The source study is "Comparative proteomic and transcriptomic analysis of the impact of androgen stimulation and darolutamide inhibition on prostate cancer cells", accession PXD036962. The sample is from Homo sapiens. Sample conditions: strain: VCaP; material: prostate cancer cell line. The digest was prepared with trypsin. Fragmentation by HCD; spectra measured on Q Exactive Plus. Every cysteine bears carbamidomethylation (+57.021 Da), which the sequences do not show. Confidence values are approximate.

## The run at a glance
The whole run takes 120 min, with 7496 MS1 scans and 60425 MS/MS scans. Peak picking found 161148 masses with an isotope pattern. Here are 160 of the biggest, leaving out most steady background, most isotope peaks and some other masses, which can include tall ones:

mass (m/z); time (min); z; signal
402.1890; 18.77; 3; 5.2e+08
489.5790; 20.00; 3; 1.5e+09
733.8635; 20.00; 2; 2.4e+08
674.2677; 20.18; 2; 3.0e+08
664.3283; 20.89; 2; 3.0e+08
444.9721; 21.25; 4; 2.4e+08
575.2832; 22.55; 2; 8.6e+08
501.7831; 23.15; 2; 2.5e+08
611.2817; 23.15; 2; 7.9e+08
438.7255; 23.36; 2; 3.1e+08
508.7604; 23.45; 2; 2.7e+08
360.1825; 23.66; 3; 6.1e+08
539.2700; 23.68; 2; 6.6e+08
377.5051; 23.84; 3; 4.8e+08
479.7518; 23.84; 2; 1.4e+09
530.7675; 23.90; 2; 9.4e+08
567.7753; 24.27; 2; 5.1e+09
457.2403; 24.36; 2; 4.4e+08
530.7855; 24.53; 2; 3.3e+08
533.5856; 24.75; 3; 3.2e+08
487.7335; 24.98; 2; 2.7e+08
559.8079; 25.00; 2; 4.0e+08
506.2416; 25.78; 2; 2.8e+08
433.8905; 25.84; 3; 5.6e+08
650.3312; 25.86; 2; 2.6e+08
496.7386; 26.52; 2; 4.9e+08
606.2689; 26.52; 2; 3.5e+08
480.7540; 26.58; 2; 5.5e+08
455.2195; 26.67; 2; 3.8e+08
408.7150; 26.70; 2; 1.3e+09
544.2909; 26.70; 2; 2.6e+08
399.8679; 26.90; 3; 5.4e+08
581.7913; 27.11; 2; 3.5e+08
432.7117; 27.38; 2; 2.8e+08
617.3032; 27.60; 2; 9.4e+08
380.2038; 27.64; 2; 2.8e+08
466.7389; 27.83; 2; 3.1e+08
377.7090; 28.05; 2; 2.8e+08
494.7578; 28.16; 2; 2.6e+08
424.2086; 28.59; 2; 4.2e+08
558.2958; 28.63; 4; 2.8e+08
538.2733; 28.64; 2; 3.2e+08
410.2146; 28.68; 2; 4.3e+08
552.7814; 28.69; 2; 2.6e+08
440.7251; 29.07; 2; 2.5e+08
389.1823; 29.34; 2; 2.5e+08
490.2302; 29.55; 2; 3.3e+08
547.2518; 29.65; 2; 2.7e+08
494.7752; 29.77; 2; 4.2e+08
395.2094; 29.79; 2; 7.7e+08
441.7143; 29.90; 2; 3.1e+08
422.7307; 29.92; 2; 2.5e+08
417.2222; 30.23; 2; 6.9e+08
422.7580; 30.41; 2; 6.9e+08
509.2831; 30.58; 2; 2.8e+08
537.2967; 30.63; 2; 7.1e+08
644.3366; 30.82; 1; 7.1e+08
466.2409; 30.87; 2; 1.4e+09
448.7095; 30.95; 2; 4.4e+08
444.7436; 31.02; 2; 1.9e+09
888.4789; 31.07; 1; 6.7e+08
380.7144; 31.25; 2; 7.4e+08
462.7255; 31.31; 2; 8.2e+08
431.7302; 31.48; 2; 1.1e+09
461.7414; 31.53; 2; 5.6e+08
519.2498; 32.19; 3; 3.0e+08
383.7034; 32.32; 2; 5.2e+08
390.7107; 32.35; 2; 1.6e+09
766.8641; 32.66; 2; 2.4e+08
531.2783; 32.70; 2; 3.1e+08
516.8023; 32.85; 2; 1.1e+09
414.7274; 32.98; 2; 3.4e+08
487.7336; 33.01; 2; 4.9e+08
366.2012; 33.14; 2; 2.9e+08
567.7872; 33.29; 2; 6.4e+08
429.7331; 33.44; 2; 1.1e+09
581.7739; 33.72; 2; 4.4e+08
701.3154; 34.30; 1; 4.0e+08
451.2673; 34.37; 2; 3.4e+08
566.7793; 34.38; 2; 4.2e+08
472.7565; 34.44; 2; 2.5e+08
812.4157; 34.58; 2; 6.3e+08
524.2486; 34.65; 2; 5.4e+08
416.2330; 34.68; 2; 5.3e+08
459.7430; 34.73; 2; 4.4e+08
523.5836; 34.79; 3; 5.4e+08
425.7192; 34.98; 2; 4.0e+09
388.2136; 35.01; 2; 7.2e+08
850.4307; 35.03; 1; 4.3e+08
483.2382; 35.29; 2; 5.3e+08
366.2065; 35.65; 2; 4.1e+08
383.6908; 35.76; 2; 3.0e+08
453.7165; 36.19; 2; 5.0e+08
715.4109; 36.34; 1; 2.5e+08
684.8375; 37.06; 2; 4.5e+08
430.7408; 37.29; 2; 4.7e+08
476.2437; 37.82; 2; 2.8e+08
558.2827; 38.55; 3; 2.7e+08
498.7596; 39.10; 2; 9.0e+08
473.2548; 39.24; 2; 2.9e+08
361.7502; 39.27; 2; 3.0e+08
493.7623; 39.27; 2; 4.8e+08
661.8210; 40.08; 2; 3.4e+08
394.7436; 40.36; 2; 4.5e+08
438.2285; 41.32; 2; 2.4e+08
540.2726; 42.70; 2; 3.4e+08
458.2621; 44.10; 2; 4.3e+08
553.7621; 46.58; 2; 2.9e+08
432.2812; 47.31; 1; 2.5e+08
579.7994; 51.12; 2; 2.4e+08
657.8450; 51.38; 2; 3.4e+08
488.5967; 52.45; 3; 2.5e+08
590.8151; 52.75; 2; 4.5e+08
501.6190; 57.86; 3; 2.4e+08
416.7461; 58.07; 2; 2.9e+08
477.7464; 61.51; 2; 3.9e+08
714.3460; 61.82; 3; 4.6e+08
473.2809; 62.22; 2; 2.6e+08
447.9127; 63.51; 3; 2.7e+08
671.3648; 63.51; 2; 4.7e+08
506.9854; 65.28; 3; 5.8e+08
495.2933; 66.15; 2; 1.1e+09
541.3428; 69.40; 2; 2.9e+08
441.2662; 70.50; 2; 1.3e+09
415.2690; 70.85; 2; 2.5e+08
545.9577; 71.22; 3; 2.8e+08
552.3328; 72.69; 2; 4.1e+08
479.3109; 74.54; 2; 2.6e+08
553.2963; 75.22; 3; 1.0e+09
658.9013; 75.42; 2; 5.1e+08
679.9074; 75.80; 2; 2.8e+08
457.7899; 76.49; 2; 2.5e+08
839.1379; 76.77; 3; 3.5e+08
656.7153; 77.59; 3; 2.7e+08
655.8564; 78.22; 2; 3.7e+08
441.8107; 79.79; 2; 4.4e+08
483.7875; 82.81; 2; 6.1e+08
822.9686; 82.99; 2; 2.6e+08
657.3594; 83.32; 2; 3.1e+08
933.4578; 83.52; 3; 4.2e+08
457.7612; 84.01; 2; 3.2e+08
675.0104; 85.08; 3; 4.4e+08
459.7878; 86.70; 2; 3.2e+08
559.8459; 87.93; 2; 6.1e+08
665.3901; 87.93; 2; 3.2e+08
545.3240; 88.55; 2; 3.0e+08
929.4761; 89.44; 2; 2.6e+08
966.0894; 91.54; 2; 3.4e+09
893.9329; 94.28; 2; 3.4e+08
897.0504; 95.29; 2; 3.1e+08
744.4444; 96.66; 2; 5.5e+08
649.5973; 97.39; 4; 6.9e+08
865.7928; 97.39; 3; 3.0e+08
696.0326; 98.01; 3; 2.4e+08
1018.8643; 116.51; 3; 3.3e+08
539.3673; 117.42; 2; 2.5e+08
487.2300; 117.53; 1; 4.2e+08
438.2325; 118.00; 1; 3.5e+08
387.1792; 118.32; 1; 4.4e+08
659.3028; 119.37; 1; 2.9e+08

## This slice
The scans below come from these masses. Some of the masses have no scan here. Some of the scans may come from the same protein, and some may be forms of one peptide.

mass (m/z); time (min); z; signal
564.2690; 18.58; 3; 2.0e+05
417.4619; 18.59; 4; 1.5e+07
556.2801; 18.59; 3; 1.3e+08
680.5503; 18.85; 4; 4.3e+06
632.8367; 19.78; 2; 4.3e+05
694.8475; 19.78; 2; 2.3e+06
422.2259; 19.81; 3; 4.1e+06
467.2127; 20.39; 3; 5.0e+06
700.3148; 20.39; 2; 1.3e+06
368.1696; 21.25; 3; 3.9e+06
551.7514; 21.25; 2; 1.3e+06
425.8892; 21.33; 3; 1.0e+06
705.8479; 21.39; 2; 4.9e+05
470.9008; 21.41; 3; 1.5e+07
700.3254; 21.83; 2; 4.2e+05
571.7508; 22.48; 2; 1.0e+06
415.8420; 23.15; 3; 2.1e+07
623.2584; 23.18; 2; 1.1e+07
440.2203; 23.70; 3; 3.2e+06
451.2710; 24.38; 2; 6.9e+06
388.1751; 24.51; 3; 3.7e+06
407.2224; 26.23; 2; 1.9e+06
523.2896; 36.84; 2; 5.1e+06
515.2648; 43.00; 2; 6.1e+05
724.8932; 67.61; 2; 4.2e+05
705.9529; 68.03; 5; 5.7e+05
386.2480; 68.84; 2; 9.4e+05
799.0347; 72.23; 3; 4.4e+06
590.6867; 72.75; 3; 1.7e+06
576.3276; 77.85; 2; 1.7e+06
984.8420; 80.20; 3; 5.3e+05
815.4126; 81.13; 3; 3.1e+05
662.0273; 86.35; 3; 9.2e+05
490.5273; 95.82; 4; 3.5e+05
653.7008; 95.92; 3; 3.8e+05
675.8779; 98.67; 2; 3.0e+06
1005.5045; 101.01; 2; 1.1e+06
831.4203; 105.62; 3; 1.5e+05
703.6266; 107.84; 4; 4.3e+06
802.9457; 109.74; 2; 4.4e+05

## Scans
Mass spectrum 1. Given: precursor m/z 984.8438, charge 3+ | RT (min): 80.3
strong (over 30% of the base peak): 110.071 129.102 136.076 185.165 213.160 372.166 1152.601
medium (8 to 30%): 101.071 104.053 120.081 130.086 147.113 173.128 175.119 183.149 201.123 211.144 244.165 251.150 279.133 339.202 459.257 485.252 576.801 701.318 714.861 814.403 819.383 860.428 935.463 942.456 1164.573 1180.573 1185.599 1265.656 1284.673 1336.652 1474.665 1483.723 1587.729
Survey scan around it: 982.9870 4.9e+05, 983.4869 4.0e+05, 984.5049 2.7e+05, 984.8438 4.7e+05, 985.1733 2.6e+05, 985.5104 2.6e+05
Hits:
  LVMGGPQQLYHLDAYIPLQINSHESK selected as M+1 60%
  anything else 40%
Protein: PIH1 domain-containing protein 1 (PIH1D1, Q9NWS0), if the peptide is right
What each peak is: 101.071 -> Imm-Q | 104.053 -> Imm-M | 110.071 -> Imm-H | 129.102 -> y1-H2O+ | 130.086 -> y1-NH3+ | 136.076 -> Imm-Y | 147.113 -> y1+ | 183.149 -> int IP-CO | 185.165 -> a2+ | 211.144 -> int IP | 213.160 -> b2+ | 251.150 -> int HL | 339.202 -> int PLQ | 576.801 -> y10++ | 701.318 -> y6+ | 814.403 -> y7+ | 942.456 -> y8+ | 1152.601 -> y10+

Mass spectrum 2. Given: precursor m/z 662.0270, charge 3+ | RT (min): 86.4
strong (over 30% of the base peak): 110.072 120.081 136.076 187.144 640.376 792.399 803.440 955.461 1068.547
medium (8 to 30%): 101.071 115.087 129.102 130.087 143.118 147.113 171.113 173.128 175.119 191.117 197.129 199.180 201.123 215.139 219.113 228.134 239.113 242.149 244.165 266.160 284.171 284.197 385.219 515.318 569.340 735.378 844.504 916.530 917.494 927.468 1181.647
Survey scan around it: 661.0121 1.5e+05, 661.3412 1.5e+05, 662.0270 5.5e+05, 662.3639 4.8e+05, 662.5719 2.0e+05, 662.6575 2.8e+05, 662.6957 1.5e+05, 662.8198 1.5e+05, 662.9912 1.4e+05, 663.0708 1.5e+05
Hits:
  GIVHT[Formyl]QAGYLLYAALTHK 20%
  [Formyl]-GIVHTQAGYLLYAALTHK 15%
  anything else 65%
Protein: Acetyl-coenzyme A synthetase 2-like, mitochondrial (ACSS1, Q9NUB1), if the peptide is right
What each peak is (first sequence): 101.071 -> Imm-Q | 110.072 -> Imm-H | 129.102 -> y1-H2O+ | 130.087 -> y1-NH3+ | 136.076 -> Imm-Y | 143.118 -> a2+ | 147.113 -> y1+ | 171.113 -> b2+ | 187.144 -> int LT-CO | 197.129 -> int LT-H2O | 215.139 -> int LT | 239.113 -> int TH | 266.160 -> y2-H2O+ | 284.171 -> y2+ | 385.219 -> y3+ | 569.340 -> y5+ | 640.376 -> y6+ | 735.378 -> b7+ | 792.399 -> b8+ | 803.440 -> y7+ | 916.530 -> y8+ | 927.468 -> a9+ | 955.461 -> b9+ | 1068.547 -> b10+

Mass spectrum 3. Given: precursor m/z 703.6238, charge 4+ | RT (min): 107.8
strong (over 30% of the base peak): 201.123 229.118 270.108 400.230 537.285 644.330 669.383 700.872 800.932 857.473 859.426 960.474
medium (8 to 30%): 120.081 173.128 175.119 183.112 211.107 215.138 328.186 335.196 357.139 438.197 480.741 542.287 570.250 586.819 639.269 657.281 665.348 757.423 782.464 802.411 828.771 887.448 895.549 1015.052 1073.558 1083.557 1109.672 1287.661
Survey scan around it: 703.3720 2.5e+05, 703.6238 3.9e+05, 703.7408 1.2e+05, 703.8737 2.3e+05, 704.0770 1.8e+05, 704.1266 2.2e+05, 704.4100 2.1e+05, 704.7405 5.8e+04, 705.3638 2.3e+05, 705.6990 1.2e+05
Hits:
  EVVPGDSVN[Deamidated]SLLSILDVITGHQHPQR 80%
  EVVPGDSVNSLLSILDVITGHQHPQR selected as M+1 10%
Protein: Patatin-like phospholipase domain-containing protein 6 (PNPLA6, Q8IY17)
What each peak is (first sequence): 175.119 -> y1+ | 201.123 -> a2+ | 211.107 -> b2-H2O+ | 215.138 -> int IT | 229.118 -> b2+ | 270.108 -> int PGD | 328.186 -> b3+ | 357.139 -> int PGDS | 400.230 -> y3+ | 480.741 -> y8++ | 537.285 -> y4+ | 586.819 -> y10++ | 644.330 -> y11++ | 665.348 -> y5+ | 700.872 -> y12++ | 757.423 -> y13++ | 800.932 -> y14++ | 802.411 -> y6+ | 828.771 -> y23+++ | 857.473 -> y15++ | 859.426 -> y7+ | 960.474 -> y8+ | 1015.052 -> y18++ | 1073.558 -> y9+ | 1287.661 -> y11+

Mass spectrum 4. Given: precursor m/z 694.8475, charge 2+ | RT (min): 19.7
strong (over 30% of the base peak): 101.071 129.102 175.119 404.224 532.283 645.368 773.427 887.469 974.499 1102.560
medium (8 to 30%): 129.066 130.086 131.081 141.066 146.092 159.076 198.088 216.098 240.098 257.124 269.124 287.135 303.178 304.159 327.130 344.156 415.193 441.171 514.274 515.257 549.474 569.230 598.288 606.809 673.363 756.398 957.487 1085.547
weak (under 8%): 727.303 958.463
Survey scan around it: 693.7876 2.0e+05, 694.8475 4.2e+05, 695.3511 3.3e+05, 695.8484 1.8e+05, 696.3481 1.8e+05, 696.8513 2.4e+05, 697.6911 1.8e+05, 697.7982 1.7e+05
Hits:
  ASQQSNQIQTQR 99%
Protein: CTD small phosphatase-like protein 2 (CTDSPL2, Q05D32)
What each peak is: 101.071 -> Imm-Q | 131.081 -> a2+ | 141.066 -> b2-H2O+ | 159.076 -> b2+ | 175.119 -> y1+ | 198.088 -> int SQ-H2O | 216.098 -> int SQ | 257.124 -> int QQ | 269.124 -> b3-H2O+ | 287.135 -> b3+ | 303.178 -> y2+ | 344.156 -> int SQQ | 404.224 -> y3+ | 415.193 -> b4+ | 514.274 -> y4-H2O+ | 515.257 -> y4-NH3+ | 532.283 -> y4+ | 606.809 -> y10-H2O++ | 645.368 -> y5+ | 727.303 -> b7-NH3+ | 756.398 -> y6-NH3+ | 773.427 -> y6+ | 887.469 -> y7+ | 974.499 -> y8+ | 1102.560 -> y9+

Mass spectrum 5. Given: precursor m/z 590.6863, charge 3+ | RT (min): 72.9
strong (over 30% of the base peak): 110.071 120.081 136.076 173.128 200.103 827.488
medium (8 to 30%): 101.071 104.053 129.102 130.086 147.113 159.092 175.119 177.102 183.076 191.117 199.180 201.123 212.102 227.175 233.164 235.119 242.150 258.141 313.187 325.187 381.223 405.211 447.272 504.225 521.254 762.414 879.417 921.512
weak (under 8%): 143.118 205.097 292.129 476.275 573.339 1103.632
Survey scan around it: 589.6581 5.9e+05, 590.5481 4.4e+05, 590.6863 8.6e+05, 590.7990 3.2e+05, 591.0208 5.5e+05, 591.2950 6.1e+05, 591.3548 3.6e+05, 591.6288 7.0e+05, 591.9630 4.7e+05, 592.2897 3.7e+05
Hits:
  AQLILQYIPHVIPHK 90%
Protein: Ubiquitin-protein ligase E3B (UBE3B, Q7Z3V4)
What each peak is: 101.071 -> Imm-Q | 110.071 -> Imm-H | 129.102 -> y1-H2O+ | 130.086 -> y1-NH3+ | 136.076 -> Imm-Y | 147.113 -> y1+ | 183.076 -> b2-NH3+ | 191.117 -> y3++ | 200.103 -> b2+ | 313.187 -> b3+ | 381.223 -> y3+ | 405.211 -> int LQY | 447.272 -> int IPHV | 827.488 -> y7+ | 1103.632 -> y9+

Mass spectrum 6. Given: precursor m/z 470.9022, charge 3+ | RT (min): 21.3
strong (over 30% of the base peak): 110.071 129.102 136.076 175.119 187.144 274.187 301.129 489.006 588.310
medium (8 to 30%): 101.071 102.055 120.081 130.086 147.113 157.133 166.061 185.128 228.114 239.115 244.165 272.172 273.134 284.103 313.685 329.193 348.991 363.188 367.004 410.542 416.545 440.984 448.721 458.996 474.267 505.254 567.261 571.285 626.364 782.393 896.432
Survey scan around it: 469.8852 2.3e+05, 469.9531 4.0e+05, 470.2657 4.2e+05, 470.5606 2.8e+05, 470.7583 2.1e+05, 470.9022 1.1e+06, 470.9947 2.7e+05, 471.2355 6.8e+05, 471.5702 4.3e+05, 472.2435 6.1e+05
Hits:
  YHTINGHNAEVR 99%
Protein: Heterogeneous nuclear ribonucleoproteins A2/B1 (HNRNPA2B1, P22626)
What each peak is: 102.055 -> Imm-E | 110.071 -> Imm-H | 136.076 -> Imm-Y | 175.119 -> y1+ | 239.115 -> int HT | 273.134 -> a2+ | 274.187 -> y2+ | 301.129 -> b2+ | 363.188 -> y6++ | 416.545 -> y11+++ | 448.721 -> y8++ | 474.267 -> y4+ | 571.285 -> y5-NH3+ | 588.310 -> y5+ | 782.393 -> y7+ | 896.432 -> y8+

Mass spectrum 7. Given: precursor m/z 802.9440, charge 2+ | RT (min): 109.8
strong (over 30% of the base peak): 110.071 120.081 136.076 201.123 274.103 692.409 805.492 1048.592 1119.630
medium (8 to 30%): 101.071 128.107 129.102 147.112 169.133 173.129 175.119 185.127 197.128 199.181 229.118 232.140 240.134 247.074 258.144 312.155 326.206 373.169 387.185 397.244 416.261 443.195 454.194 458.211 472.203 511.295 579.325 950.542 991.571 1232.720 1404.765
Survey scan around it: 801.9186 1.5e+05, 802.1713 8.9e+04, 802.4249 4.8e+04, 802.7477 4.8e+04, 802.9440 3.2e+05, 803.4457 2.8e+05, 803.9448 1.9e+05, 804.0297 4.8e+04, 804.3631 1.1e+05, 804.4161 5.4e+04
Hits:
  VTGDLAGWIIYALGR 99%
Protein: Galactocerebrosidase (GALC, P54803)
What each peak is: 136.076 -> Imm-Y | 173.129 -> a2+ | 175.119 -> y1+ | 185.127 -> int LA | 201.123 -> b2+ | 229.118 -> int DL | 232.140 -> y2+ | 240.134 -> b3-H2O+ | 258.144 -> b3+ | 274.103 -> int TGD | 373.169 -> b4+ | 387.185 -> int TGDL | 416.261 -> y4+ | 579.325 -> y5+ | 692.409 -> y6+ | 805.492 -> y7+ | 991.571 -> y8+ | 1048.592 -> y9+ | 1119.630 -> y10+ | 1232.720 -> y11+ | 1404.765 -> y13+

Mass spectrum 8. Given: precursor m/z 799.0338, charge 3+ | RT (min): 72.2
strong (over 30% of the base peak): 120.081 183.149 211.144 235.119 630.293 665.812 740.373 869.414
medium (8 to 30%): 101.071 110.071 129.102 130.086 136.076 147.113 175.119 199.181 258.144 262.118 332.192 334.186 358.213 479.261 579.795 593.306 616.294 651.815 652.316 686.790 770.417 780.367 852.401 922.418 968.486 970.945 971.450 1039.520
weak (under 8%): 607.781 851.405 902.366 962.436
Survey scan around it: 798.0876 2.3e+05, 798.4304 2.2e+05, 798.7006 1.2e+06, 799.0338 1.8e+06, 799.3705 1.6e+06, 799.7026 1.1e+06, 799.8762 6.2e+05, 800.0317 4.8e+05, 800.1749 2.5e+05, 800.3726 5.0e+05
Hits:
  NSKSPEEHLEEMMKMM[Oxidation]SPNK selected as M+2 25%
  NSKSPEEHLEEMMKM[Oxidation]MSPNK selected as M+2 20%
  anything else 55%
Protein: Tyrosine-protein kinase BAZ1B (BAZ1B, Q9UIG0), if the peptide is right
What each peak is (first sequence): 110.071 -> Imm-H | 129.102 -> y1-H2O+ | 130.086 -> y1-NH3+ | 147.113 -> y1+ | 358.213 -> y3+ | 851.405 -> y7+ | 852.401 -> y7+ isotope

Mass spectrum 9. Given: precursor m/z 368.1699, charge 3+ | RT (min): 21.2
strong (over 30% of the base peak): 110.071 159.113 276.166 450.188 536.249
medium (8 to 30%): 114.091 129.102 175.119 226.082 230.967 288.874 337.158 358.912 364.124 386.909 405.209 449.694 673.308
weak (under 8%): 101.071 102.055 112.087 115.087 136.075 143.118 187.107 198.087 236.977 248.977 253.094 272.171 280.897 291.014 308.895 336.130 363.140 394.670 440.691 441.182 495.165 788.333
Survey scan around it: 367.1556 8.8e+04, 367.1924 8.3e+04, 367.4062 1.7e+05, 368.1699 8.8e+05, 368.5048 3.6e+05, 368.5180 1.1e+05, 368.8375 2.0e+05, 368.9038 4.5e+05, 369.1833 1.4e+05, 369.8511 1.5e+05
Hits:
  SVQDHMETR 99%
Protein: Tyrosine-protein kinase BAZ1B (BAZ1B, Q9UIG0)
What each peak is: 101.071 -> Imm-Q | 102.055 -> Imm-E | 110.071 -> Imm-H | 112.087 -> Imm-R-NH3 | 159.113 -> a2+ | 175.119 -> y1+ | 187.107 -> b2+ | 253.094 -> int DH | 276.166 -> y2+ | 337.158 -> y5++ | 394.670 -> y6++ | 405.209 -> y3+ | 449.694 -> y7-H2O++ | 450.188 -> y7-NH3++ | 536.249 -> y4+ | 673.308 -> y5+ | 788.333 -> y6+

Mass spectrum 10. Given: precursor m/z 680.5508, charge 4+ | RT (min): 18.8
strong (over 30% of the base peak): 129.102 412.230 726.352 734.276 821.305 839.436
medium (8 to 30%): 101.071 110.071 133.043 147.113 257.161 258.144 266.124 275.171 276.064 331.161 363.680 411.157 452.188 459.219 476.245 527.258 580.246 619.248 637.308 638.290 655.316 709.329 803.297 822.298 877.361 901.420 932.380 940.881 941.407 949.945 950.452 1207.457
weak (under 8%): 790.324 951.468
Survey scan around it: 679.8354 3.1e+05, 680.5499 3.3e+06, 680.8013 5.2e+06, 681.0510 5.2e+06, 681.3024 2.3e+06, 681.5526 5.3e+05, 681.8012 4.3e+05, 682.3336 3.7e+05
Hits:
  KSDGACDSPSSDKENSSQIAQDHQK 99%
Protein: Tyrosine-protein kinase BAZ1B (BAZ1B, Q9UIG0)
What each peak is: 101.071 -> Imm-Q | 110.071 -> Imm-H | 129.102 -> y1-H2O+ | 133.043 -> Imm-C(cam) | 147.113 -> y1+ | 257.161 -> y2-H2O+ | 258.144 -> y2-NH3+ | 266.124 -> int HQ | 275.171 -> y2+ | 276.064 -> int CD | 331.161 -> b3+ | 363.680 -> y6++ | 411.157 -> b8++ | 412.230 -> y3+ | 452.188 -> int AQDH | 459.219 -> b5+ | 527.258 -> y4+ | 619.248 -> b6+ | 637.308 -> y5-H2O+ | 638.290 -> y5-NH3+ | 655.316 -> y5+ | 709.329 -> y6-NH3+ | 726.352 -> y6+ | 734.276 -> b7+ | 803.297 -> b8-H2O+ | 821.305 -> b8+ | 839.436 -> y7+ | 901.420 -> y16++ | 940.881 -> b18++ | 949.945 -> y17++ | 950.452 -> y17++ isotope | 1207.457 -> b12+

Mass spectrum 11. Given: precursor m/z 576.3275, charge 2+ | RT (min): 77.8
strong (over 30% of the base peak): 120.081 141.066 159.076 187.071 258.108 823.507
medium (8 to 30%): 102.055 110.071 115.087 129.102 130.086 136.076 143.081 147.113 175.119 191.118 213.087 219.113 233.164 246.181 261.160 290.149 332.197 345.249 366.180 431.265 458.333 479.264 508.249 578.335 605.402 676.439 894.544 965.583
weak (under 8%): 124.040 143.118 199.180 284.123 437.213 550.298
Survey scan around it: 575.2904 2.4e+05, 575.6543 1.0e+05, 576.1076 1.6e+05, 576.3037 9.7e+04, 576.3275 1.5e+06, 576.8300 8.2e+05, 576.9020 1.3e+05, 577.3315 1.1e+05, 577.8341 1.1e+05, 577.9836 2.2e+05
Hits:
  GEAAFAFIVVK 99%
Protein: Acetyl-coenzyme A synthetase 2-like, mitochondrial (ACSS1, Q9NUB1)
What each peak is: 102.055 -> Imm-E | 115.087 -> int AA-CO | 120.081 -> Imm-F | 129.102 -> y1-H2O+ | 130.086 -> y1-NH3+ | 143.081 -> int AA | 147.113 -> y1+ | 159.076 -> a2+ | 187.071 -> b2+ | 191.118 -> int AF-CO | 219.113 -> int AF | 233.164 -> int FI-CO | 246.181 -> y2+ | 258.108 -> b3+ | 261.160 -> int FI | 290.149 -> int AAF | 332.197 -> int AFI | 345.249 -> y3+ | 366.180 -> int FAF | 431.265 -> int AFIV | 458.333 -> y4+ | 479.264 -> int FAFI | 605.402 -> y5+ | 676.439 -> y6+ | 823.507 -> y7+ | 894.544 -> y8+ | 965.583 -> y9+

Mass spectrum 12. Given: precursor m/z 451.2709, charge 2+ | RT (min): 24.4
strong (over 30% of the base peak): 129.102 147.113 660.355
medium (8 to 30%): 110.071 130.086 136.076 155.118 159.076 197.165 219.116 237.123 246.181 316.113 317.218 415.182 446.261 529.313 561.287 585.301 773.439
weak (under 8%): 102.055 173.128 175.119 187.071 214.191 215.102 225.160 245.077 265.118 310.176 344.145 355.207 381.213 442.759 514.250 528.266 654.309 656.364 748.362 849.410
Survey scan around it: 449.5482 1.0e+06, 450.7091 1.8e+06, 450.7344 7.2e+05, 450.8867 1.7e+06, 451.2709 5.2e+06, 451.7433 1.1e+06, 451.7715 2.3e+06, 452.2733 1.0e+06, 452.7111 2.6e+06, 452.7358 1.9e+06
Hits:
  KIVDEAVK 99%
Protein: Acetyl-coenzyme A synthetase 2-like, mitochondrial (ACSS1, Q9NUB1)
What each peak is: 102.055 -> Imm-E | 129.102 -> y1-H2O+ | 130.086 -> y1-NH3+ | 147.113 -> y1+ | 214.191 -> a2+ | 225.160 -> b2-NH3+ | 246.181 -> y2+ | 316.113 -> int DEA | 317.218 -> y3+ | 344.145 -> int VDE | 415.182 -> int VDEA | 442.759 -> parent-NH3++ | 446.261 -> y4+ | 561.287 -> y5+ | 656.364 -> b6+ | 660.355 -> y6+ | 773.439 -> y7+

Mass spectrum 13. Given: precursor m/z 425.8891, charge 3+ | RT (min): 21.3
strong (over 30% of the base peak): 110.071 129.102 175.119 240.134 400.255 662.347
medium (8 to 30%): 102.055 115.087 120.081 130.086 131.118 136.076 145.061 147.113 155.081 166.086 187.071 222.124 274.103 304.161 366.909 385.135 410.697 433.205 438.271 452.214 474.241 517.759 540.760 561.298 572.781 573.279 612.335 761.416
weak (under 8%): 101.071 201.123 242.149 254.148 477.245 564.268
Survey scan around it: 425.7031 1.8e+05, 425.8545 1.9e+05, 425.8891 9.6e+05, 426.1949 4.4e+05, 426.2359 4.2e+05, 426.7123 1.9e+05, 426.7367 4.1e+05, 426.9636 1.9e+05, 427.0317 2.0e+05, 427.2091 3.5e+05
Hits:
  LQSGEVTKEER 99%
Protein: Putative monooxygenase p33MONOX (KIAA1191, Q96A73)
What each peak is: 101.071 -> Imm-Q | 102.055 -> Imm-E | 175.119 -> y1+ | 242.149 -> b2+ | 274.103 -> int SGE | 304.161 -> y2+ | 433.205 -> y3+ | 474.241 -> y8++ | 517.759 -> y9++ | 561.298 -> y4+ | 572.781 -> y10-H2O++ | 573.279 -> y10-NH3++ | 662.347 -> y5+ | 761.416 -> y6+

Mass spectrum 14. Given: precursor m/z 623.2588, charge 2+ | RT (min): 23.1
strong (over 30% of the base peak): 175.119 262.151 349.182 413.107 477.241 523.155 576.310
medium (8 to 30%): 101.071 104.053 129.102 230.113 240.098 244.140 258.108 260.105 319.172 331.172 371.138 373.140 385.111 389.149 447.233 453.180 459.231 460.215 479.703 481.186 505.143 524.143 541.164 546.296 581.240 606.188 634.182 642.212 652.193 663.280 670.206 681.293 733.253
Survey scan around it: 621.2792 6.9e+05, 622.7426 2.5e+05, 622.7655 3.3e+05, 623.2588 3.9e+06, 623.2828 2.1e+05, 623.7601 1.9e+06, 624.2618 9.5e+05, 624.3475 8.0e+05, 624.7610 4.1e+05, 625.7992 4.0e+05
Hits:
  QEMQEVQSSR, carrying an aluminium ion in place of three protons (+23.958 Da) at an undetermined site 90%
Protein: Heterogeneous nuclear ribonucleoproteins A2/B1 (HNRNPA2B1, P22626)
What each peak is: 101.071 -> a1+ | 104.053 -> Imm-M | 175.119 -> y1+ | 230.113 -> a2+ | 240.098 -> b2-H2O+ | 244.140 -> y2-H2O+ | 258.108 -> b2+ | 260.105 -> int MQ | 262.151 -> y2+ | 331.172 -> y3-H2O+ | 349.182 -> y3+ | 371.138 -> b3-H2O+ | 389.149 -> b3+ | 413.107 -> int MQE[Cation:Al] | 459.231 -> y4-H2O+ | 460.215 -> y4-NH3+ | 477.241 -> y4+ | 576.310 -> y5+ | 642.212 -> a5+ | 652.193 -> b5-H2O+ | 670.206 -> b5+

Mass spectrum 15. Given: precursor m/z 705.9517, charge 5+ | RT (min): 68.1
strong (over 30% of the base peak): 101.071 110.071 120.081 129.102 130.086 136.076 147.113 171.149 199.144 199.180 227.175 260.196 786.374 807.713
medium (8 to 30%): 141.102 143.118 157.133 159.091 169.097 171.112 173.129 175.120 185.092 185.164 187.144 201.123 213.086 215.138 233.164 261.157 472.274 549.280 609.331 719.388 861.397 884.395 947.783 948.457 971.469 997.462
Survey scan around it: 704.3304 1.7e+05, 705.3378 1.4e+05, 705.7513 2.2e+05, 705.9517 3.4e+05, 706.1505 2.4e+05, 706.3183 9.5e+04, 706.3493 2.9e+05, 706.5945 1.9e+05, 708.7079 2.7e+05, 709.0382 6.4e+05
Hits:
  LLQDSGAPDGTLNIIHGQHEAVNFICDHPDIK selected as M+1 70%
  LLQDSGAPDGTLN[Deamidated]IIHGQHEAVNFICDHPDIK 5%
  LLQDSGAPDGTLNIIHGQHEAVN[Deamidated]FICDHPDIK 5%
  anything else 20%
Protein: Methylmalonate-semialdehyde/malonate-semialdehyde dehydrogenase [acylating], mitochondrial (ALDH6A1, Q02252)
What each peak is (first sequence): 101.071 -> Imm-Q | 110.071 -> Imm-H | 120.081 -> Imm-F | 129.102 -> y1-H2O+ | 130.086 -> y1-NH3+ | 147.113 -> y1+ | 199.180 -> a2+ | 227.175 -> b2+ | 260.196 -> y2+ | 472.274 -> y4+ | 609.331 -> y5+ | 786.374 -> y20+++ | 884.395 -> y7+ | 997.462 -> y8+

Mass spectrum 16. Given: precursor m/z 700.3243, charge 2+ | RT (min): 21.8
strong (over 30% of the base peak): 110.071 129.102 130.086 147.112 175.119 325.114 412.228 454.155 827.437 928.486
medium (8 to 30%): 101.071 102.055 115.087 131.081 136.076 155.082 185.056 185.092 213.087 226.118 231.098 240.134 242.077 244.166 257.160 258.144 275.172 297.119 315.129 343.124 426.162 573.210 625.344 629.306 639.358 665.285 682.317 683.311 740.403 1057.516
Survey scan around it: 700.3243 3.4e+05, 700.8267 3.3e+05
Hits:
  SD[Dehydrated]GTETSTNLHQK 60%
  S[Dehydrated]DGTETSTNLHQK 30%
Protein: Prolyl endopeptidase (PREP, P48147)
What each peak is (first sequence): 101.071 -> Imm-Q | 102.055 -> Imm-E | 110.071 -> Imm-H | 129.102 -> y1-H2O+ | 130.086 -> y1-NH3+ | 147.112 -> y1+ | 185.056 -> b2+ | 213.087 -> int TE-H2O | 231.098 -> int TE | 242.077 -> b3+ | 257.160 -> y2-H2O+ | 258.144 -> y2-NH3+ | 275.172 -> y2+ | 315.129 -> a4+ | 325.114 -> b4-H2O+ | 343.124 -> b4+ | 412.228 -> y3+ | 454.155 -> b5-H2O+ | 573.210 -> b6+ | 639.358 -> y5+ | 740.403 -> y6+ | 827.437 -> y7+ | 928.486 -> y8+ | 1057.516 -> y9+

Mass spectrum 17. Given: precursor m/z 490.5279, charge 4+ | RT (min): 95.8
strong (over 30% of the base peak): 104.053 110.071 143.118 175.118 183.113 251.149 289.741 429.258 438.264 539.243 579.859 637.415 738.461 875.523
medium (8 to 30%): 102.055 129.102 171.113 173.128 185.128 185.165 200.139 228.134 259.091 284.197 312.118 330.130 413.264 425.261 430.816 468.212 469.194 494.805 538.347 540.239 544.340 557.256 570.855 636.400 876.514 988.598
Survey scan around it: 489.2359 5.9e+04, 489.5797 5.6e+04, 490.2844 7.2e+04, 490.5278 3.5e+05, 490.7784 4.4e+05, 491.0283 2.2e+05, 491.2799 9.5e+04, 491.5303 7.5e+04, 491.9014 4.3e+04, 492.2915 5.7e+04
Hits:
  QVEEAMLAVLHTVLLHR 99%
Protein: Autophagy-related protein 101 (ATG101, Q9BSB4)
What each peak is: 102.055 -> Imm-E | 104.053 -> Imm-M | 110.071 -> Imm-H | 143.118 -> int AV-CO | 171.113 -> int AV | 175.118 -> y1+ | 185.128 -> int LA | 200.139 -> a2+ | 228.134 -> b2+ | 251.149 -> int LH | 259.091 -> int EE | 284.197 -> int LAV | 312.118 -> int EEA-H2O | 330.130 -> int EEA | 425.261 -> y3+ | 429.258 -> y7-H2O++ | 438.264 -> y7++ | 468.212 -> b4-H2O+ | 469.194 -> b4-NH3+ | 494.805 -> y8++ | 538.347 -> y4+ | 539.243 -> b5-H2O+ | 544.340 -> y9++ | 557.256 -> b5+ | 570.855 -> y10-H2O++ | 579.859 -> y10++ | 636.400 -> y11++ | 637.415 -> y5+ | 738.461 -> y6+ | 875.523 -> y7+ | 988.598 -> y8+

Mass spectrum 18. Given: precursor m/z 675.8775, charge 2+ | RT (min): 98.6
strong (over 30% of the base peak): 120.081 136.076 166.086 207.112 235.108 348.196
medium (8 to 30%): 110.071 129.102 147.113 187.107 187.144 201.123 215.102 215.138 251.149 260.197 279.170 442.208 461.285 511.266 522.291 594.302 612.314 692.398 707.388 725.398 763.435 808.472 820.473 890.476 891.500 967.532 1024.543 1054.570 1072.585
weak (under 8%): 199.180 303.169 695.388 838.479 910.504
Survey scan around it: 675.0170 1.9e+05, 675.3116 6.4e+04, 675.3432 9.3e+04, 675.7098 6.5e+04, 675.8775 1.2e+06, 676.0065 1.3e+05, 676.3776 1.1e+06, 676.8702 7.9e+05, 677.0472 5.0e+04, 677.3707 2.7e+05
Hits:
  YALLPHLYTLF 99%
Protein: Lysosomal alpha-glucosidase (GAA, P10253)
What each peak is: 110.071 -> Imm-H | 120.081 -> Imm-F | 136.076 -> Imm-Y | 166.086 -> y1+ | 187.144 -> int TL-CO | 207.112 -> a2+ | 215.138 -> int TL | 235.108 -> b2+ | 251.149 -> int HL | 279.170 -> y2+ | 348.196 -> b3+ | 461.285 -> int LLPH | 511.266 -> int PHLY | 612.314 -> int PHLYT | 695.388 -> b6+ | 725.398 -> int PHLYTL | 808.472 -> b7+ | 890.476 -> y7+ | 1054.570 -> b9-H2O+ | 1072.585 -> b9+

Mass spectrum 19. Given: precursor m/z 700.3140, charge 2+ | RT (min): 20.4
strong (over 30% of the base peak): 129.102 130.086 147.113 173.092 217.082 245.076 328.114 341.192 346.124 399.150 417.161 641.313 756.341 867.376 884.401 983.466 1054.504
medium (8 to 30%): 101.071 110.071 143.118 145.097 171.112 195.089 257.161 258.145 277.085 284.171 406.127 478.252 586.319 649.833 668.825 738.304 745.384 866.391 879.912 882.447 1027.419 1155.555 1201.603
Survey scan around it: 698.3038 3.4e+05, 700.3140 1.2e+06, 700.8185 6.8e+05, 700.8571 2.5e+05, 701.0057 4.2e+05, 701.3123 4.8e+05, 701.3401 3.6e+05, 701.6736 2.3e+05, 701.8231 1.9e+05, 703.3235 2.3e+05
Hits:
  DETAVQDYHGHK 99%
Protein: Prolyl endopeptidase (PREP, P48147)
What each peak is: 101.071 -> Imm-Q | 110.071 -> Imm-H | 129.102 -> y1-H2O+ | 130.086 -> y1-NH3+ | 143.118 -> int AV-CO | 145.097 -> int TA-CO | 147.113 -> y1+ | 171.112 -> int AV | 173.092 -> int TA | 195.089 -> int HG | 217.082 -> a2+ | 245.076 -> b2+ | 284.171 -> y2+ | 328.114 -> b3-H2O+ | 341.192 -> y3+ | 346.124 -> b3+ | 399.150 -> b4-H2O+ | 417.161 -> b4+ | 478.252 -> y4+ | 641.313 -> y5+ | 756.341 -> y6+ | 866.391 -> y7-H2O+ | 867.376 -> y7-NH3+ | 884.401 -> y7+ | 983.466 -> y8+ | 1054.504 -> y9+ | 1155.555 -> y10+
Probable second peptide in the scan: M[Oxidation]EELHNQEVQK, charge 2, m/z 700.83; its peaks: 277.085 -> b2+ | 406.127 -> b3+ | 745.384 -> y6+ | 882.447 -> y7+ | 1027.419 -> b8+

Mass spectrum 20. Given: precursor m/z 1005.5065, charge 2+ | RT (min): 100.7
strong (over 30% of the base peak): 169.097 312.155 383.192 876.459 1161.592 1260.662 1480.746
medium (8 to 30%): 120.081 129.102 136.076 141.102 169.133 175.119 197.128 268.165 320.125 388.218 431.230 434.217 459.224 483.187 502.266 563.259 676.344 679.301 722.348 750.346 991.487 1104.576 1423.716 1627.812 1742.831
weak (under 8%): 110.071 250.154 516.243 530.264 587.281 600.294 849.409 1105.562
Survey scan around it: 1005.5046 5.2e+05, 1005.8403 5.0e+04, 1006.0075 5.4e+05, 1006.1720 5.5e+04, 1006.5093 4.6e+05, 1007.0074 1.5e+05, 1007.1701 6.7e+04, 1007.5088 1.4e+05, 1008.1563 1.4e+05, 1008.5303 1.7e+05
Hits:
  APVDFGYVGIDSILEQMR 99%
Protein: Septin-9 (SEPTIN9, Q9UHD8)
What each peak is: 120.081 -> Imm-F | 136.076 -> Imm-Y | 141.102 -> a2+ | 169.097 -> b2+ | 169.133 -> int PV-CO | 175.119 -> y1+ | 197.128 -> int PV | 250.154 -> b3-H2O+ | 268.165 -> b3+ | 312.155 -> int PVD | 320.125 -> int DFG | 383.192 -> b4+ | 434.217 -> y3+ | 459.224 -> int PVDF | 483.187 -> int DFGY | 502.266 -> a5+ | 516.243 -> int PVDFG | 530.264 -> b5+ | 563.259 -> y4+ | 587.281 -> b6+ | 676.344 -> y5+ | 722.348 -> a7+ | 750.346 -> b7+ | 849.409 -> b8+ | 876.459 -> y7+ | 991.487 -> y8+ | 1104.576 -> y9+ | 1161.592 -> y10+ | 1260.662 -> y11+ | 1423.716 -> y12+ | 1480.746 -> y13+ | 1627.812 -> y14+ | 1742.831 -> y15+

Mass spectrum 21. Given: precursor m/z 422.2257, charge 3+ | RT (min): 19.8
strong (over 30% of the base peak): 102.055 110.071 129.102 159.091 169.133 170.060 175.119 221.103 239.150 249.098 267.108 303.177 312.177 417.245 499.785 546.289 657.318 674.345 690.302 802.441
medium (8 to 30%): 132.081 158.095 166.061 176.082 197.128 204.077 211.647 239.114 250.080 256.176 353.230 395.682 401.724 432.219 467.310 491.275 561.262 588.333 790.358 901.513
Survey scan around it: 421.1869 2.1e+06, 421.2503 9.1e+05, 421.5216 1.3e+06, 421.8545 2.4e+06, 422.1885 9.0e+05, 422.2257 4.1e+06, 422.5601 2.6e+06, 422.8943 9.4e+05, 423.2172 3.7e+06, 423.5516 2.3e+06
Hits:
  EHPVKQELER 99%
Protein: Nuclear nucleic acid-binding protein C1D (C1D, Q13901)
What each peak is: 102.055 -> a1+ | 110.071 -> Imm-H | 158.095 -> y1-NH3+ | 169.133 -> int PV-CO | 175.119 -> y1+ | 197.128 -> int PV | 239.114 -> a2+ | 249.098 -> b2-H2O+ | 267.108 -> b2+ | 401.724 -> y6++ | 417.245 -> y3+ | 491.275 -> y8-NH3++ | 499.785 -> y8++ | 546.289 -> y4+ | 657.318 -> y5-NH3+ | 674.345 -> y5+ | 802.441 -> y6+ | 901.513 -> y7+
Probable second peptide in the scan: VRPPQEEQER, charge 3, m/z 423.22; its peaks: 256.176 -> b2+ | 353.230 -> b3+ | 432.219 -> y3+ | 561.262 -> y4+ | 690.302 -> y5+

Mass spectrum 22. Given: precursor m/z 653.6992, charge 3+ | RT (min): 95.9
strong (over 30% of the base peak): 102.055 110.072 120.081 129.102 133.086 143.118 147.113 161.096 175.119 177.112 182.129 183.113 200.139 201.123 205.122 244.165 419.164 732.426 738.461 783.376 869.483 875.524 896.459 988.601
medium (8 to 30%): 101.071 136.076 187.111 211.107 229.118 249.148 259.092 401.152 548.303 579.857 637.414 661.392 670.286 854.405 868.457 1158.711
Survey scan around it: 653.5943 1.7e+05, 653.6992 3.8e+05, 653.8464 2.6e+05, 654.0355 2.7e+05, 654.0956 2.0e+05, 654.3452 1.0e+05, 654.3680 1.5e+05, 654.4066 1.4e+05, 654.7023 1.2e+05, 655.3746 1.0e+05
The same neutral mass as scan 17, at another charge and at about the same time. Recurring here: scan 17's y1+, y5+, y6+, y7+, y8+ and y10++.
Hits:
  QVEEAMLAVLHTVLLHR 90%
Protein: Autophagy-related protein 101 (ATG101, Q9BSB4)
What each peak is: 101.071 -> a1+ | 102.055 -> Imm-E | 110.072 -> Imm-H | 175.119 -> y1+ | 200.139 -> a2+ | 211.107 -> b2-NH3+ | 579.857 -> y10++ | 637.414 -> y5+ | 670.286 -> b6-H2O+ | 738.461 -> y6+ | 783.376 -> b7-H2O+ | 854.405 -> b8-H2O+ | 875.524 -> y7+ | 988.601 -> y8+ | 1158.711 -> y10+
Probable second peptide in the scan: VIHDNFGIVEGLM[Oxidation]TTVHAITATQK, charge 4, m/z 653.60; its peaks: 147.113 -> y1+ | 548.303 -> y5+ | 661.392 -> y6+ | 732.426 -> y7+ | 869.483 -> y8+ | 896.459 -> b8+

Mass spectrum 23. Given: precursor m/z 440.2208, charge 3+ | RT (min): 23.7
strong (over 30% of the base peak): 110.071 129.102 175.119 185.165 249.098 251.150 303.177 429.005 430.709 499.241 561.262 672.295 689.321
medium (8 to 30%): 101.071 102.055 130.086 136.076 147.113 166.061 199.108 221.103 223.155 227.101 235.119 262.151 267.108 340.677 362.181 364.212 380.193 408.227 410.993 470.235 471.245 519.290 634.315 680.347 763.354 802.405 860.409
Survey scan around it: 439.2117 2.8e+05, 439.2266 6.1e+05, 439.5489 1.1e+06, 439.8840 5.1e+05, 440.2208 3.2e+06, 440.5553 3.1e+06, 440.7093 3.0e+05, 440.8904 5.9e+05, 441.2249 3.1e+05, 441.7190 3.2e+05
Hits:
  EHLHLQEEQR 99%
Protein: Protein FAM193A (FAM193A, P78312)
What each peak is: 101.071 -> Imm-Q | 102.055 -> a1+ | 110.071 -> Imm-H | 175.119 -> y1+ | 223.155 -> int HL-CO | 249.098 -> b2-H2O+ | 251.150 -> int HL | 267.108 -> b2+ | 303.177 -> y2+ | 362.181 -> b3-H2O+ | 380.193 -> b3+ | 470.235 -> y7++ | 499.241 -> b4-H2O+ | 561.262 -> y4+ | 672.295 -> y5-NH3+ | 689.321 -> y5+ | 802.405 -> y6+

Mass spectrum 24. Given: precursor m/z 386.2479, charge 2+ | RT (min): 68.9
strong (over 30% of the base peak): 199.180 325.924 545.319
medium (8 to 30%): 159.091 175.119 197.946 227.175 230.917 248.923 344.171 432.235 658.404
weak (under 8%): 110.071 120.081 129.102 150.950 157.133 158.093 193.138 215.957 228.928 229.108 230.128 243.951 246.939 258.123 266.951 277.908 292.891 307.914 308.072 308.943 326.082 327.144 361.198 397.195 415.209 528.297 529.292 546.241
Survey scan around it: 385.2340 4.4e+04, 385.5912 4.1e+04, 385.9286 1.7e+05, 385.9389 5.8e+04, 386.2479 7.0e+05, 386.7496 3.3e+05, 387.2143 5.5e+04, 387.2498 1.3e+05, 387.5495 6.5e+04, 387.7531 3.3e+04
Hits:
  LIGKQGR 70%
  anything else 30%
Protein: A-kinase anchor protein 1, mitochondrial (AKAP1, Q92667), if the peptide is right
What each peak is: 158.093 -> y1-NH3+ | 175.119 -> y1+ | 199.180 -> a2+ | 227.175 -> b2+ | 528.297 -> y5-NH3+ | 545.319 -> y5+ | 658.404 -> y6+

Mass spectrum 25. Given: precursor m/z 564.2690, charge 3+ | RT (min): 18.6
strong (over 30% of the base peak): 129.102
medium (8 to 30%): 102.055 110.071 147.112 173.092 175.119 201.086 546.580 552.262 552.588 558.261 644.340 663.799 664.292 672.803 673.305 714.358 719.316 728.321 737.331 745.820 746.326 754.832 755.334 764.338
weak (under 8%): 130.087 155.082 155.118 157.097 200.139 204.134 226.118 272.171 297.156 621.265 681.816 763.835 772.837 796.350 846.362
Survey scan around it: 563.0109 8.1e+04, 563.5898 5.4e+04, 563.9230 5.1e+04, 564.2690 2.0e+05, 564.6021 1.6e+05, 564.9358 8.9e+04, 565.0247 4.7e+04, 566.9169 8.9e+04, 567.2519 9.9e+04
Hits:
  KAEGGGGGGRPGAPAAGDGK with an aluminium ion in place of three protons (+23.958 Da) (unlocalised) 40%
  anything else 60%
Protein: Heterogeneous nuclear ribonucleoprotein U (HNRNPU, Q00839), if the peptide is right
What each peak is: 102.055 -> Imm-E | 129.102 -> y1-H2O+ | 130.087 -> y1-NH3+ | 147.112 -> y1+ | 200.139 -> b2+ | 204.134 -> y2+ | 226.118 -> int PGA | 297.156 -> int GAPA | 558.261 -> parent-H2O+++ | 672.803 -> y17-H2O++ | 673.305 -> y17-H2O++ isotope | 746.326 -> y18++ | 763.835 -> b19-H2O++ | 764.338 -> b19-H2O++ isotope | 772.837 -> b19++ | 846.362 -> y10-H2O+

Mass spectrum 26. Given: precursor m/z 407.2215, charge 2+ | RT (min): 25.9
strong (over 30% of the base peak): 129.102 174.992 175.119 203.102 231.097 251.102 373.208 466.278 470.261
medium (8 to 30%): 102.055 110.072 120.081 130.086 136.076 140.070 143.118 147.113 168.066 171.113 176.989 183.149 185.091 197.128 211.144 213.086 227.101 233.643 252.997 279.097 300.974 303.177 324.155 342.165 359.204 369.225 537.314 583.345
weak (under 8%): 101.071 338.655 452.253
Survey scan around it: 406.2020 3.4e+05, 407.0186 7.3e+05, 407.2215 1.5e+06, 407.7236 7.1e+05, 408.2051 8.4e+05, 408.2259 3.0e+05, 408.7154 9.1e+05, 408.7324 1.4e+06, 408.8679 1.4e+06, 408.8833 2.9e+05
Hits:
  TELPPEK 99%
Protein: Echinoderm microtubule-associated protein-like 4 (EML4, Q9HC35)
What each peak is: 102.055 -> Imm-E | 129.102 -> y1-H2O+ | 130.086 -> y1-NH3+ | 147.113 -> y1+ | 183.149 -> int LP-CO | 203.102 -> a2+ | 211.144 -> int LP | 213.086 -> b2-H2O+ | 227.101 -> int PE | 231.097 -> b2+ | 324.155 -> int PPE | 373.208 -> y3+ | 452.253 -> y4-H2O+ | 470.261 -> y4+ | 583.345 -> y5+

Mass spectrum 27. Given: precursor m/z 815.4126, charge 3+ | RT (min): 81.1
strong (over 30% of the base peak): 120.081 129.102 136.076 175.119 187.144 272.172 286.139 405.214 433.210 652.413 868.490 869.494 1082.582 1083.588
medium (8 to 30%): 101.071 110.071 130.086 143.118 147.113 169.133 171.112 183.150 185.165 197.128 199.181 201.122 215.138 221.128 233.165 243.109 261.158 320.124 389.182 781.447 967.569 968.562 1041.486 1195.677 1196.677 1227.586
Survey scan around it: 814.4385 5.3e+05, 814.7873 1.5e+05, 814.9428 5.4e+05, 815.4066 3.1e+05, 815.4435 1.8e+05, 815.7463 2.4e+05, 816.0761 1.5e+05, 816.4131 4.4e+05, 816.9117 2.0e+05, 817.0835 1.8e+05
Hits:
  IGW[Dioxidation]FLGGQLNVSVNCLDQHVR 40%
  anything else 60%
Protein: Acetyl-coenzyme A synthetase 2-like, mitochondrial (ACSS1, Q9NUB1), if the peptide is right
What each peak is: 101.071 -> Imm-Q | 110.071 -> Imm-H | 120.081 -> Imm-F | 143.118 -> a2+ | 171.112 -> b2+ | 175.119 -> y1+ | 243.109 -> int GGQ | 389.182 -> b3+ | 1041.486 -> y8+ | 1227.586 -> y10+

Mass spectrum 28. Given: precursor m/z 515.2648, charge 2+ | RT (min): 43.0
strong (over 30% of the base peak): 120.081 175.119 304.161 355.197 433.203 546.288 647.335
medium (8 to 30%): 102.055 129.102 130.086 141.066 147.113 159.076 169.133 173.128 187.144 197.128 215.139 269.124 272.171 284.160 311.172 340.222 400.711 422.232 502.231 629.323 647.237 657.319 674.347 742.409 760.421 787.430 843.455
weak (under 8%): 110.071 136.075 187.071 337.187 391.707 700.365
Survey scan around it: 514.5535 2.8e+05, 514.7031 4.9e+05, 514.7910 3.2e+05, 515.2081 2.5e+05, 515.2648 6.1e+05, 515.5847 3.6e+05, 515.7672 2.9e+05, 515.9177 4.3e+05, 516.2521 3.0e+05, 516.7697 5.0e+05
Hits:
  ADT[Dehydrated]LTLEER 75%
  ADTLT[Dehydrated]LEER 10%
  anything else 15%
Protein: Septin-9 (SEPTIN9, Q9UHD8)
What each peak is (first sequence): 102.055 -> Imm-E | 159.076 -> a2+ | 169.133 -> int T[Dehydrated]L-CO | 175.119 -> y1+ | 187.071 -> b2+ | 187.144 -> int LT-CO | 197.128 -> int T[Dehydrated]L | 215.139 -> int LT | 304.161 -> y2+ | 422.232 -> y7++ | 433.203 -> y3+ | 546.288 -> y4+ | 629.323 -> y5-H2O+ | 647.335 -> y5+ | 742.409 -> y6-H2O+ | 760.421 -> y6+ | 843.455 -> y7+

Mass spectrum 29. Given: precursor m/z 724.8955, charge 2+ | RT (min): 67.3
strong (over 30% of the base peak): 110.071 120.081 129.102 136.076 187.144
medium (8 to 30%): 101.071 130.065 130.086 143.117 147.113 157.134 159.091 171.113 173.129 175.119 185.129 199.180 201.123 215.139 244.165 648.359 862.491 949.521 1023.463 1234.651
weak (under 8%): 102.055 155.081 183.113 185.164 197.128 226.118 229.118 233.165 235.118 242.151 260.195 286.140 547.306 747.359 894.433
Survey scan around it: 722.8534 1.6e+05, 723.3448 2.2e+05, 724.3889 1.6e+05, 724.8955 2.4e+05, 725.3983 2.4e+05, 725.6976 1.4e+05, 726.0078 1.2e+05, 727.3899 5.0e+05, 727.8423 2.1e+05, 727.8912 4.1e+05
Hits:
  TIGDLSTLTASEIK 99%
Protein: Telomere-associated protein RIF1 (RIF1, Q5UIP0)
What each peak is: 102.055 -> Imm-E | 129.102 -> y1-H2O+ | 130.086 -> y1-NH3+ | 147.113 -> y1+ | 187.144 -> a2+ | 197.128 -> b2-H2O+ | 215.139 -> b2+ | 244.165 -> a3+ | 260.195 -> y2+ | 286.140 -> int IGD | 547.306 -> y5+ | 648.359 -> y6+ | 862.491 -> y8+ | 949.521 -> y9+ | 1234.651 -> y12+

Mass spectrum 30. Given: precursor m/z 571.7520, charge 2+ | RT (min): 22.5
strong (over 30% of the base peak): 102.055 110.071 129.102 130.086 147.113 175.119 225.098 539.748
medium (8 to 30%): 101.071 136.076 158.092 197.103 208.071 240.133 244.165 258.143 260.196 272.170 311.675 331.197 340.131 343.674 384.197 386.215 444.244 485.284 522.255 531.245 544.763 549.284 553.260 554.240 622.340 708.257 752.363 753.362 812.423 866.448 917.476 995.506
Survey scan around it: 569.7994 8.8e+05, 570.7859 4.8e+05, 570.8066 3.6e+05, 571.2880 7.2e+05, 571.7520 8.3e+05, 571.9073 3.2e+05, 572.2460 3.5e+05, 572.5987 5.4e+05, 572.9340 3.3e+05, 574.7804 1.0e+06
Hits:
  [Gln->pyro-Glu]-QSEEHNM[Oxidation]LR 98%
Protein: Importin-11 (IPO11, Q9UI26)
What each peak is: 101.071 -> Imm-Q | 102.055 -> Imm-E | 110.071 -> Imm-H | 158.092 -> y1-NH3+ | 175.119 -> y1+ | 311.675 -> y5-CH4SO++ | 343.674 -> y5++ | 485.284 -> y4-CH4SO+ | 539.748 -> parent-CH4SO++ | 549.284 -> y4+ | 622.340 -> y5-CH4SO+ | 708.257 -> b6+

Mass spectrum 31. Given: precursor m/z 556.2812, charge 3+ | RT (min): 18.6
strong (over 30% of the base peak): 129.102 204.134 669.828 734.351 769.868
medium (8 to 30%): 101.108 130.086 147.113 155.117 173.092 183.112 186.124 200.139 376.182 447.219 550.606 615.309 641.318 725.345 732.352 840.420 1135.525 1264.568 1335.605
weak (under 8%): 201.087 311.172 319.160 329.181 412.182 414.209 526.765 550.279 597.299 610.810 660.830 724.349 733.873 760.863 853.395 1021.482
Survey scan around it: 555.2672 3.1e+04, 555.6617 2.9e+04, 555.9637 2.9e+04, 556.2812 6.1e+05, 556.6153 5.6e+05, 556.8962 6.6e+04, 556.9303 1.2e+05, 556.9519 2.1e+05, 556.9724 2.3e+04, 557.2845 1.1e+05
Hits:
  KAEGGGGGGRPGAPAAGDGK 99%
Protein: Heterogeneous nuclear ribonucleoprotein U (HNRNPU, Q00839)
What each peak is: 101.108 -> a1+ | 129.102 -> y1-H2O+ | 130.086 -> y1-NH3+ | 147.113 -> y1+ | 173.092 -> int AE-CO | 183.112 -> b2-NH3+ | 186.124 -> y2-H2O+ | 200.139 -> b2+ | 201.087 -> int AE | 204.134 -> y2+ | 311.172 -> b3-H2O+ | 319.160 -> y3+ | 329.181 -> b3+ | 376.182 -> y4+ | 412.182 -> int PAAGD | 414.209 -> b10++ | 447.219 -> y5+ | 526.765 -> b13++ | 550.279 -> parent-H2O+++ | 550.606 -> parent-NH3+++ | 597.299 -> y7-H2O+ | 610.810 -> b15++ | 615.309 -> y7+ | 641.318 -> y16++ | 660.830 -> y17-H2O++ | 669.828 -> y17++ | 732.352 -> b18++ | 734.351 -> y18++ | 760.863 -> b19++ | 769.868 -> y19++ | 840.420 -> y10+

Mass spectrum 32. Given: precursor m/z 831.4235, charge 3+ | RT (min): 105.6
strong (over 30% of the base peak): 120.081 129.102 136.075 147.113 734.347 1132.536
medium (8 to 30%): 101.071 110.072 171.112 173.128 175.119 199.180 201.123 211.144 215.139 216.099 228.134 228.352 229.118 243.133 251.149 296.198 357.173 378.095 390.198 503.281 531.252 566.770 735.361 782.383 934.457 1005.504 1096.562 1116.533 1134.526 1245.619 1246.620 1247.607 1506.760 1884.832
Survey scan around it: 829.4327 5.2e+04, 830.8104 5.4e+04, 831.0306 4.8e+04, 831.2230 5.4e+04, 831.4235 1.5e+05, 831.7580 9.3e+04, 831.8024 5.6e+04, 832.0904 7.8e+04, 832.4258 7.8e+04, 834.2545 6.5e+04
Hits:
  LHADVYTFNALIEATVCAINEK 99%
Protein: Small ribosomal subunit protein mS39 (PTCD3, Q96EY7)
What each peak is: 110.072 -> Imm-H | 120.081 -> Imm-F | 129.102 -> y1-H2O+ | 136.075 -> Imm-Y | 147.113 -> y1+ | 173.128 -> int TV-CO | 201.123 -> int TV | 215.139 -> int IE-CO | 228.134 -> int IN | 243.133 -> int IE | 251.149 -> b2+ | 357.173 -> int INE | 390.198 -> y3+ | 503.281 -> y4+ | 531.252 -> b9++ | 566.770 -> b10++ | 734.347 -> y6+ | 735.361 -> b13-H2O++ | 782.383 -> b7-H2O+ | 934.457 -> y8+ | 1005.504 -> y9+ | 1116.533 -> y10-H2O+ | 1132.536 -> b10+ | 1134.526 -> y10+ | 1245.619 -> b11+ | 1246.620 -> parent++ | 1247.607 -> y11+

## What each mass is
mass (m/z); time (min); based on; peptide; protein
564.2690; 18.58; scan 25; KAEGGGGGGRPGAPAAGDGK, carrying an aluminium ion in place of three protons (+23.958 Da) at an undetermined site (only a guess); HNRNPU, if the peptide is right
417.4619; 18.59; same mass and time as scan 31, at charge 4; KAEGGGGGGRPGAPAAGDGK; HNRNPU
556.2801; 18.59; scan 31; KAEGGGGGGRPGAPAAGDGK; HNRNPU
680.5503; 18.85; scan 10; KSDGACDSPSSDKENSSQIAQDHQK; BAZ1B
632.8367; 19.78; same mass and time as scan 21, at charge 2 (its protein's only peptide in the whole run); EHPVKQELER; C1D (rests on one peptide)
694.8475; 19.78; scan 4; ASQQSNQIQTQR; CTDSPL2
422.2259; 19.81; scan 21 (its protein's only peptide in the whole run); EHPVKQELER; C1D (rests on one peptide)
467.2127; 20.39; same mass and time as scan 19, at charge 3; DETAVQDYHGHK; PREP
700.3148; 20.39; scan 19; DETAVQDYHGHK; PREP
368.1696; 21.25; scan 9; SVQDHMETR; BAZ1B
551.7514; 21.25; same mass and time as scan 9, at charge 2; SVQDHMETR; BAZ1B
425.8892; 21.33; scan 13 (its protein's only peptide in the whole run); LQSGEVTKEER; KIAA1191 (rests on one peptide)
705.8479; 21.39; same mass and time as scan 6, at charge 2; YHTINGHNAEVR; HNRNPA2B1
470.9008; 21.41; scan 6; YHTINGHNAEVR; HNRNPA2B1
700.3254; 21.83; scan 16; SD[Dehydrated]GTETSTNLHQK (site uncertain); PREP
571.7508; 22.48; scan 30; [Gln->pyro-Glu]-QSEEHNM[Oxidation]LR; IPO11
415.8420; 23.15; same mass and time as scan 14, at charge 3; QEMQEVQSSR + an aluminium ion in place of three protons (+23.958 Da) (site open); HNRNPA2B1
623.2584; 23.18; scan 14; QEMQEVQSSR with an aluminium ion in place of three protons (+23.958 Da); the site is not settled; HNRNPA2B1
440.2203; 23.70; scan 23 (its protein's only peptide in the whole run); EHLHLQEEQR; FAM193A (rests on one peptide)
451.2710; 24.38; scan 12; KIVDEAVK; ACSS1
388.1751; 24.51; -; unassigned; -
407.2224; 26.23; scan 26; TELPPEK; EML4
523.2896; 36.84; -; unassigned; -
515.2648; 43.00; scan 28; ADT[Dehydrated]LTLEER (site uncertain); SEPTIN9
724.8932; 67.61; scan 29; TIGDLSTLTASEIK; RIF1
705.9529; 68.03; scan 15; LLQDSGAPDGTLNIIHGQHEAVNFICDHPDIK selected as M+1 (modification uncertain); ALDH6A1
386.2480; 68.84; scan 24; LIGKQGR (uncertain); AKAP1, if the peptide is right
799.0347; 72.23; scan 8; NSKSPEEHLEEMMKMM[Oxidation]SPNK selected as M+2 (only a guess); BAZ1B, if the peptide is right
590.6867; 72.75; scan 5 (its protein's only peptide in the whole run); AQLILQYIPHVIPHK; UBE3B (rests on one peptide)
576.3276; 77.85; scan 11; GEAAFAFIVVK; ACSS1
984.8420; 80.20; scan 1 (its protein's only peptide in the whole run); LVMGGPQQLYHLDAYIPLQINSHESK selected as M+1 (uncertain); PIH1D1, if the peptide is right (rests on one peptide)
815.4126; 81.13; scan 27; IGW[Dioxidation]FLGGQLNVSVNCLDQHVR (only a guess); ACSS1, if the peptide is right
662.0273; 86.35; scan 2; GIVHT[Formyl]QAGYLLYAALTHK (only a guess); ACSS1, if the peptide is right
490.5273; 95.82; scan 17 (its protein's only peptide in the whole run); QVEEAMLAVLHTVLLHR; ATG101 (rests on one peptide)
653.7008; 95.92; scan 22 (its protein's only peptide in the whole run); QVEEAMLAVLHTVLLHR; ATG101 (rests on one peptide)
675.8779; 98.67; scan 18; YALLPHLYTLF; GAA
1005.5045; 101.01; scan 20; APVDFGYVGIDSILEQMR; SEPTIN9
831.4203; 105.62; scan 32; LHADVYTFNALIEATVCAINEK; PTCD3
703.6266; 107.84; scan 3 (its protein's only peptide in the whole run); EVVPGDSVN[Deamidated]SLLSILDVITGHQHPQR (uncertain); PNPLA6 (rests on one peptide)
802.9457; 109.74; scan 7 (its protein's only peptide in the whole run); VTGDLAGWIIYALGR; GALC (rests on one peptide)

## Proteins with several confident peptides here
- Scans 6 and 14: 2 peptides of Heterogeneous nuclear ribonucleoproteins A2/B1 (HNRNPA2B1, P22626). These scans cover residues 174-185 and 191-200 of its 353 residues.
- Scans 9 and 10: 2 peptides of Tyrosine-protein kinase BAZ1B (BAZ1B, Q9UIG0). These scans cover residues 151-175 and 761-769 of its 1483 residues. Scan 8 may belong here too.
- Scans 11 and 12: 2 peptides of Acetyl-coenzyme A synthetase 2-like, mitochondrial (ACSS1, Q9NUB1). These scans cover residues 233-240 and 589-599 of its 689 residues. Scans 2 and 27 may belong here too.
- Scans 16 and 19: 2 peptides of Prolyl endopeptidase (PREP, P48147). These scans cover residues 12-23 and 197-209 of its 710 residues.
- Scans 20 and 28: 2 peptides of Septin-9 (SEPTIN9, Q9UHD8). These scans cover residues 272-289 and 446-454 of its 586 residues.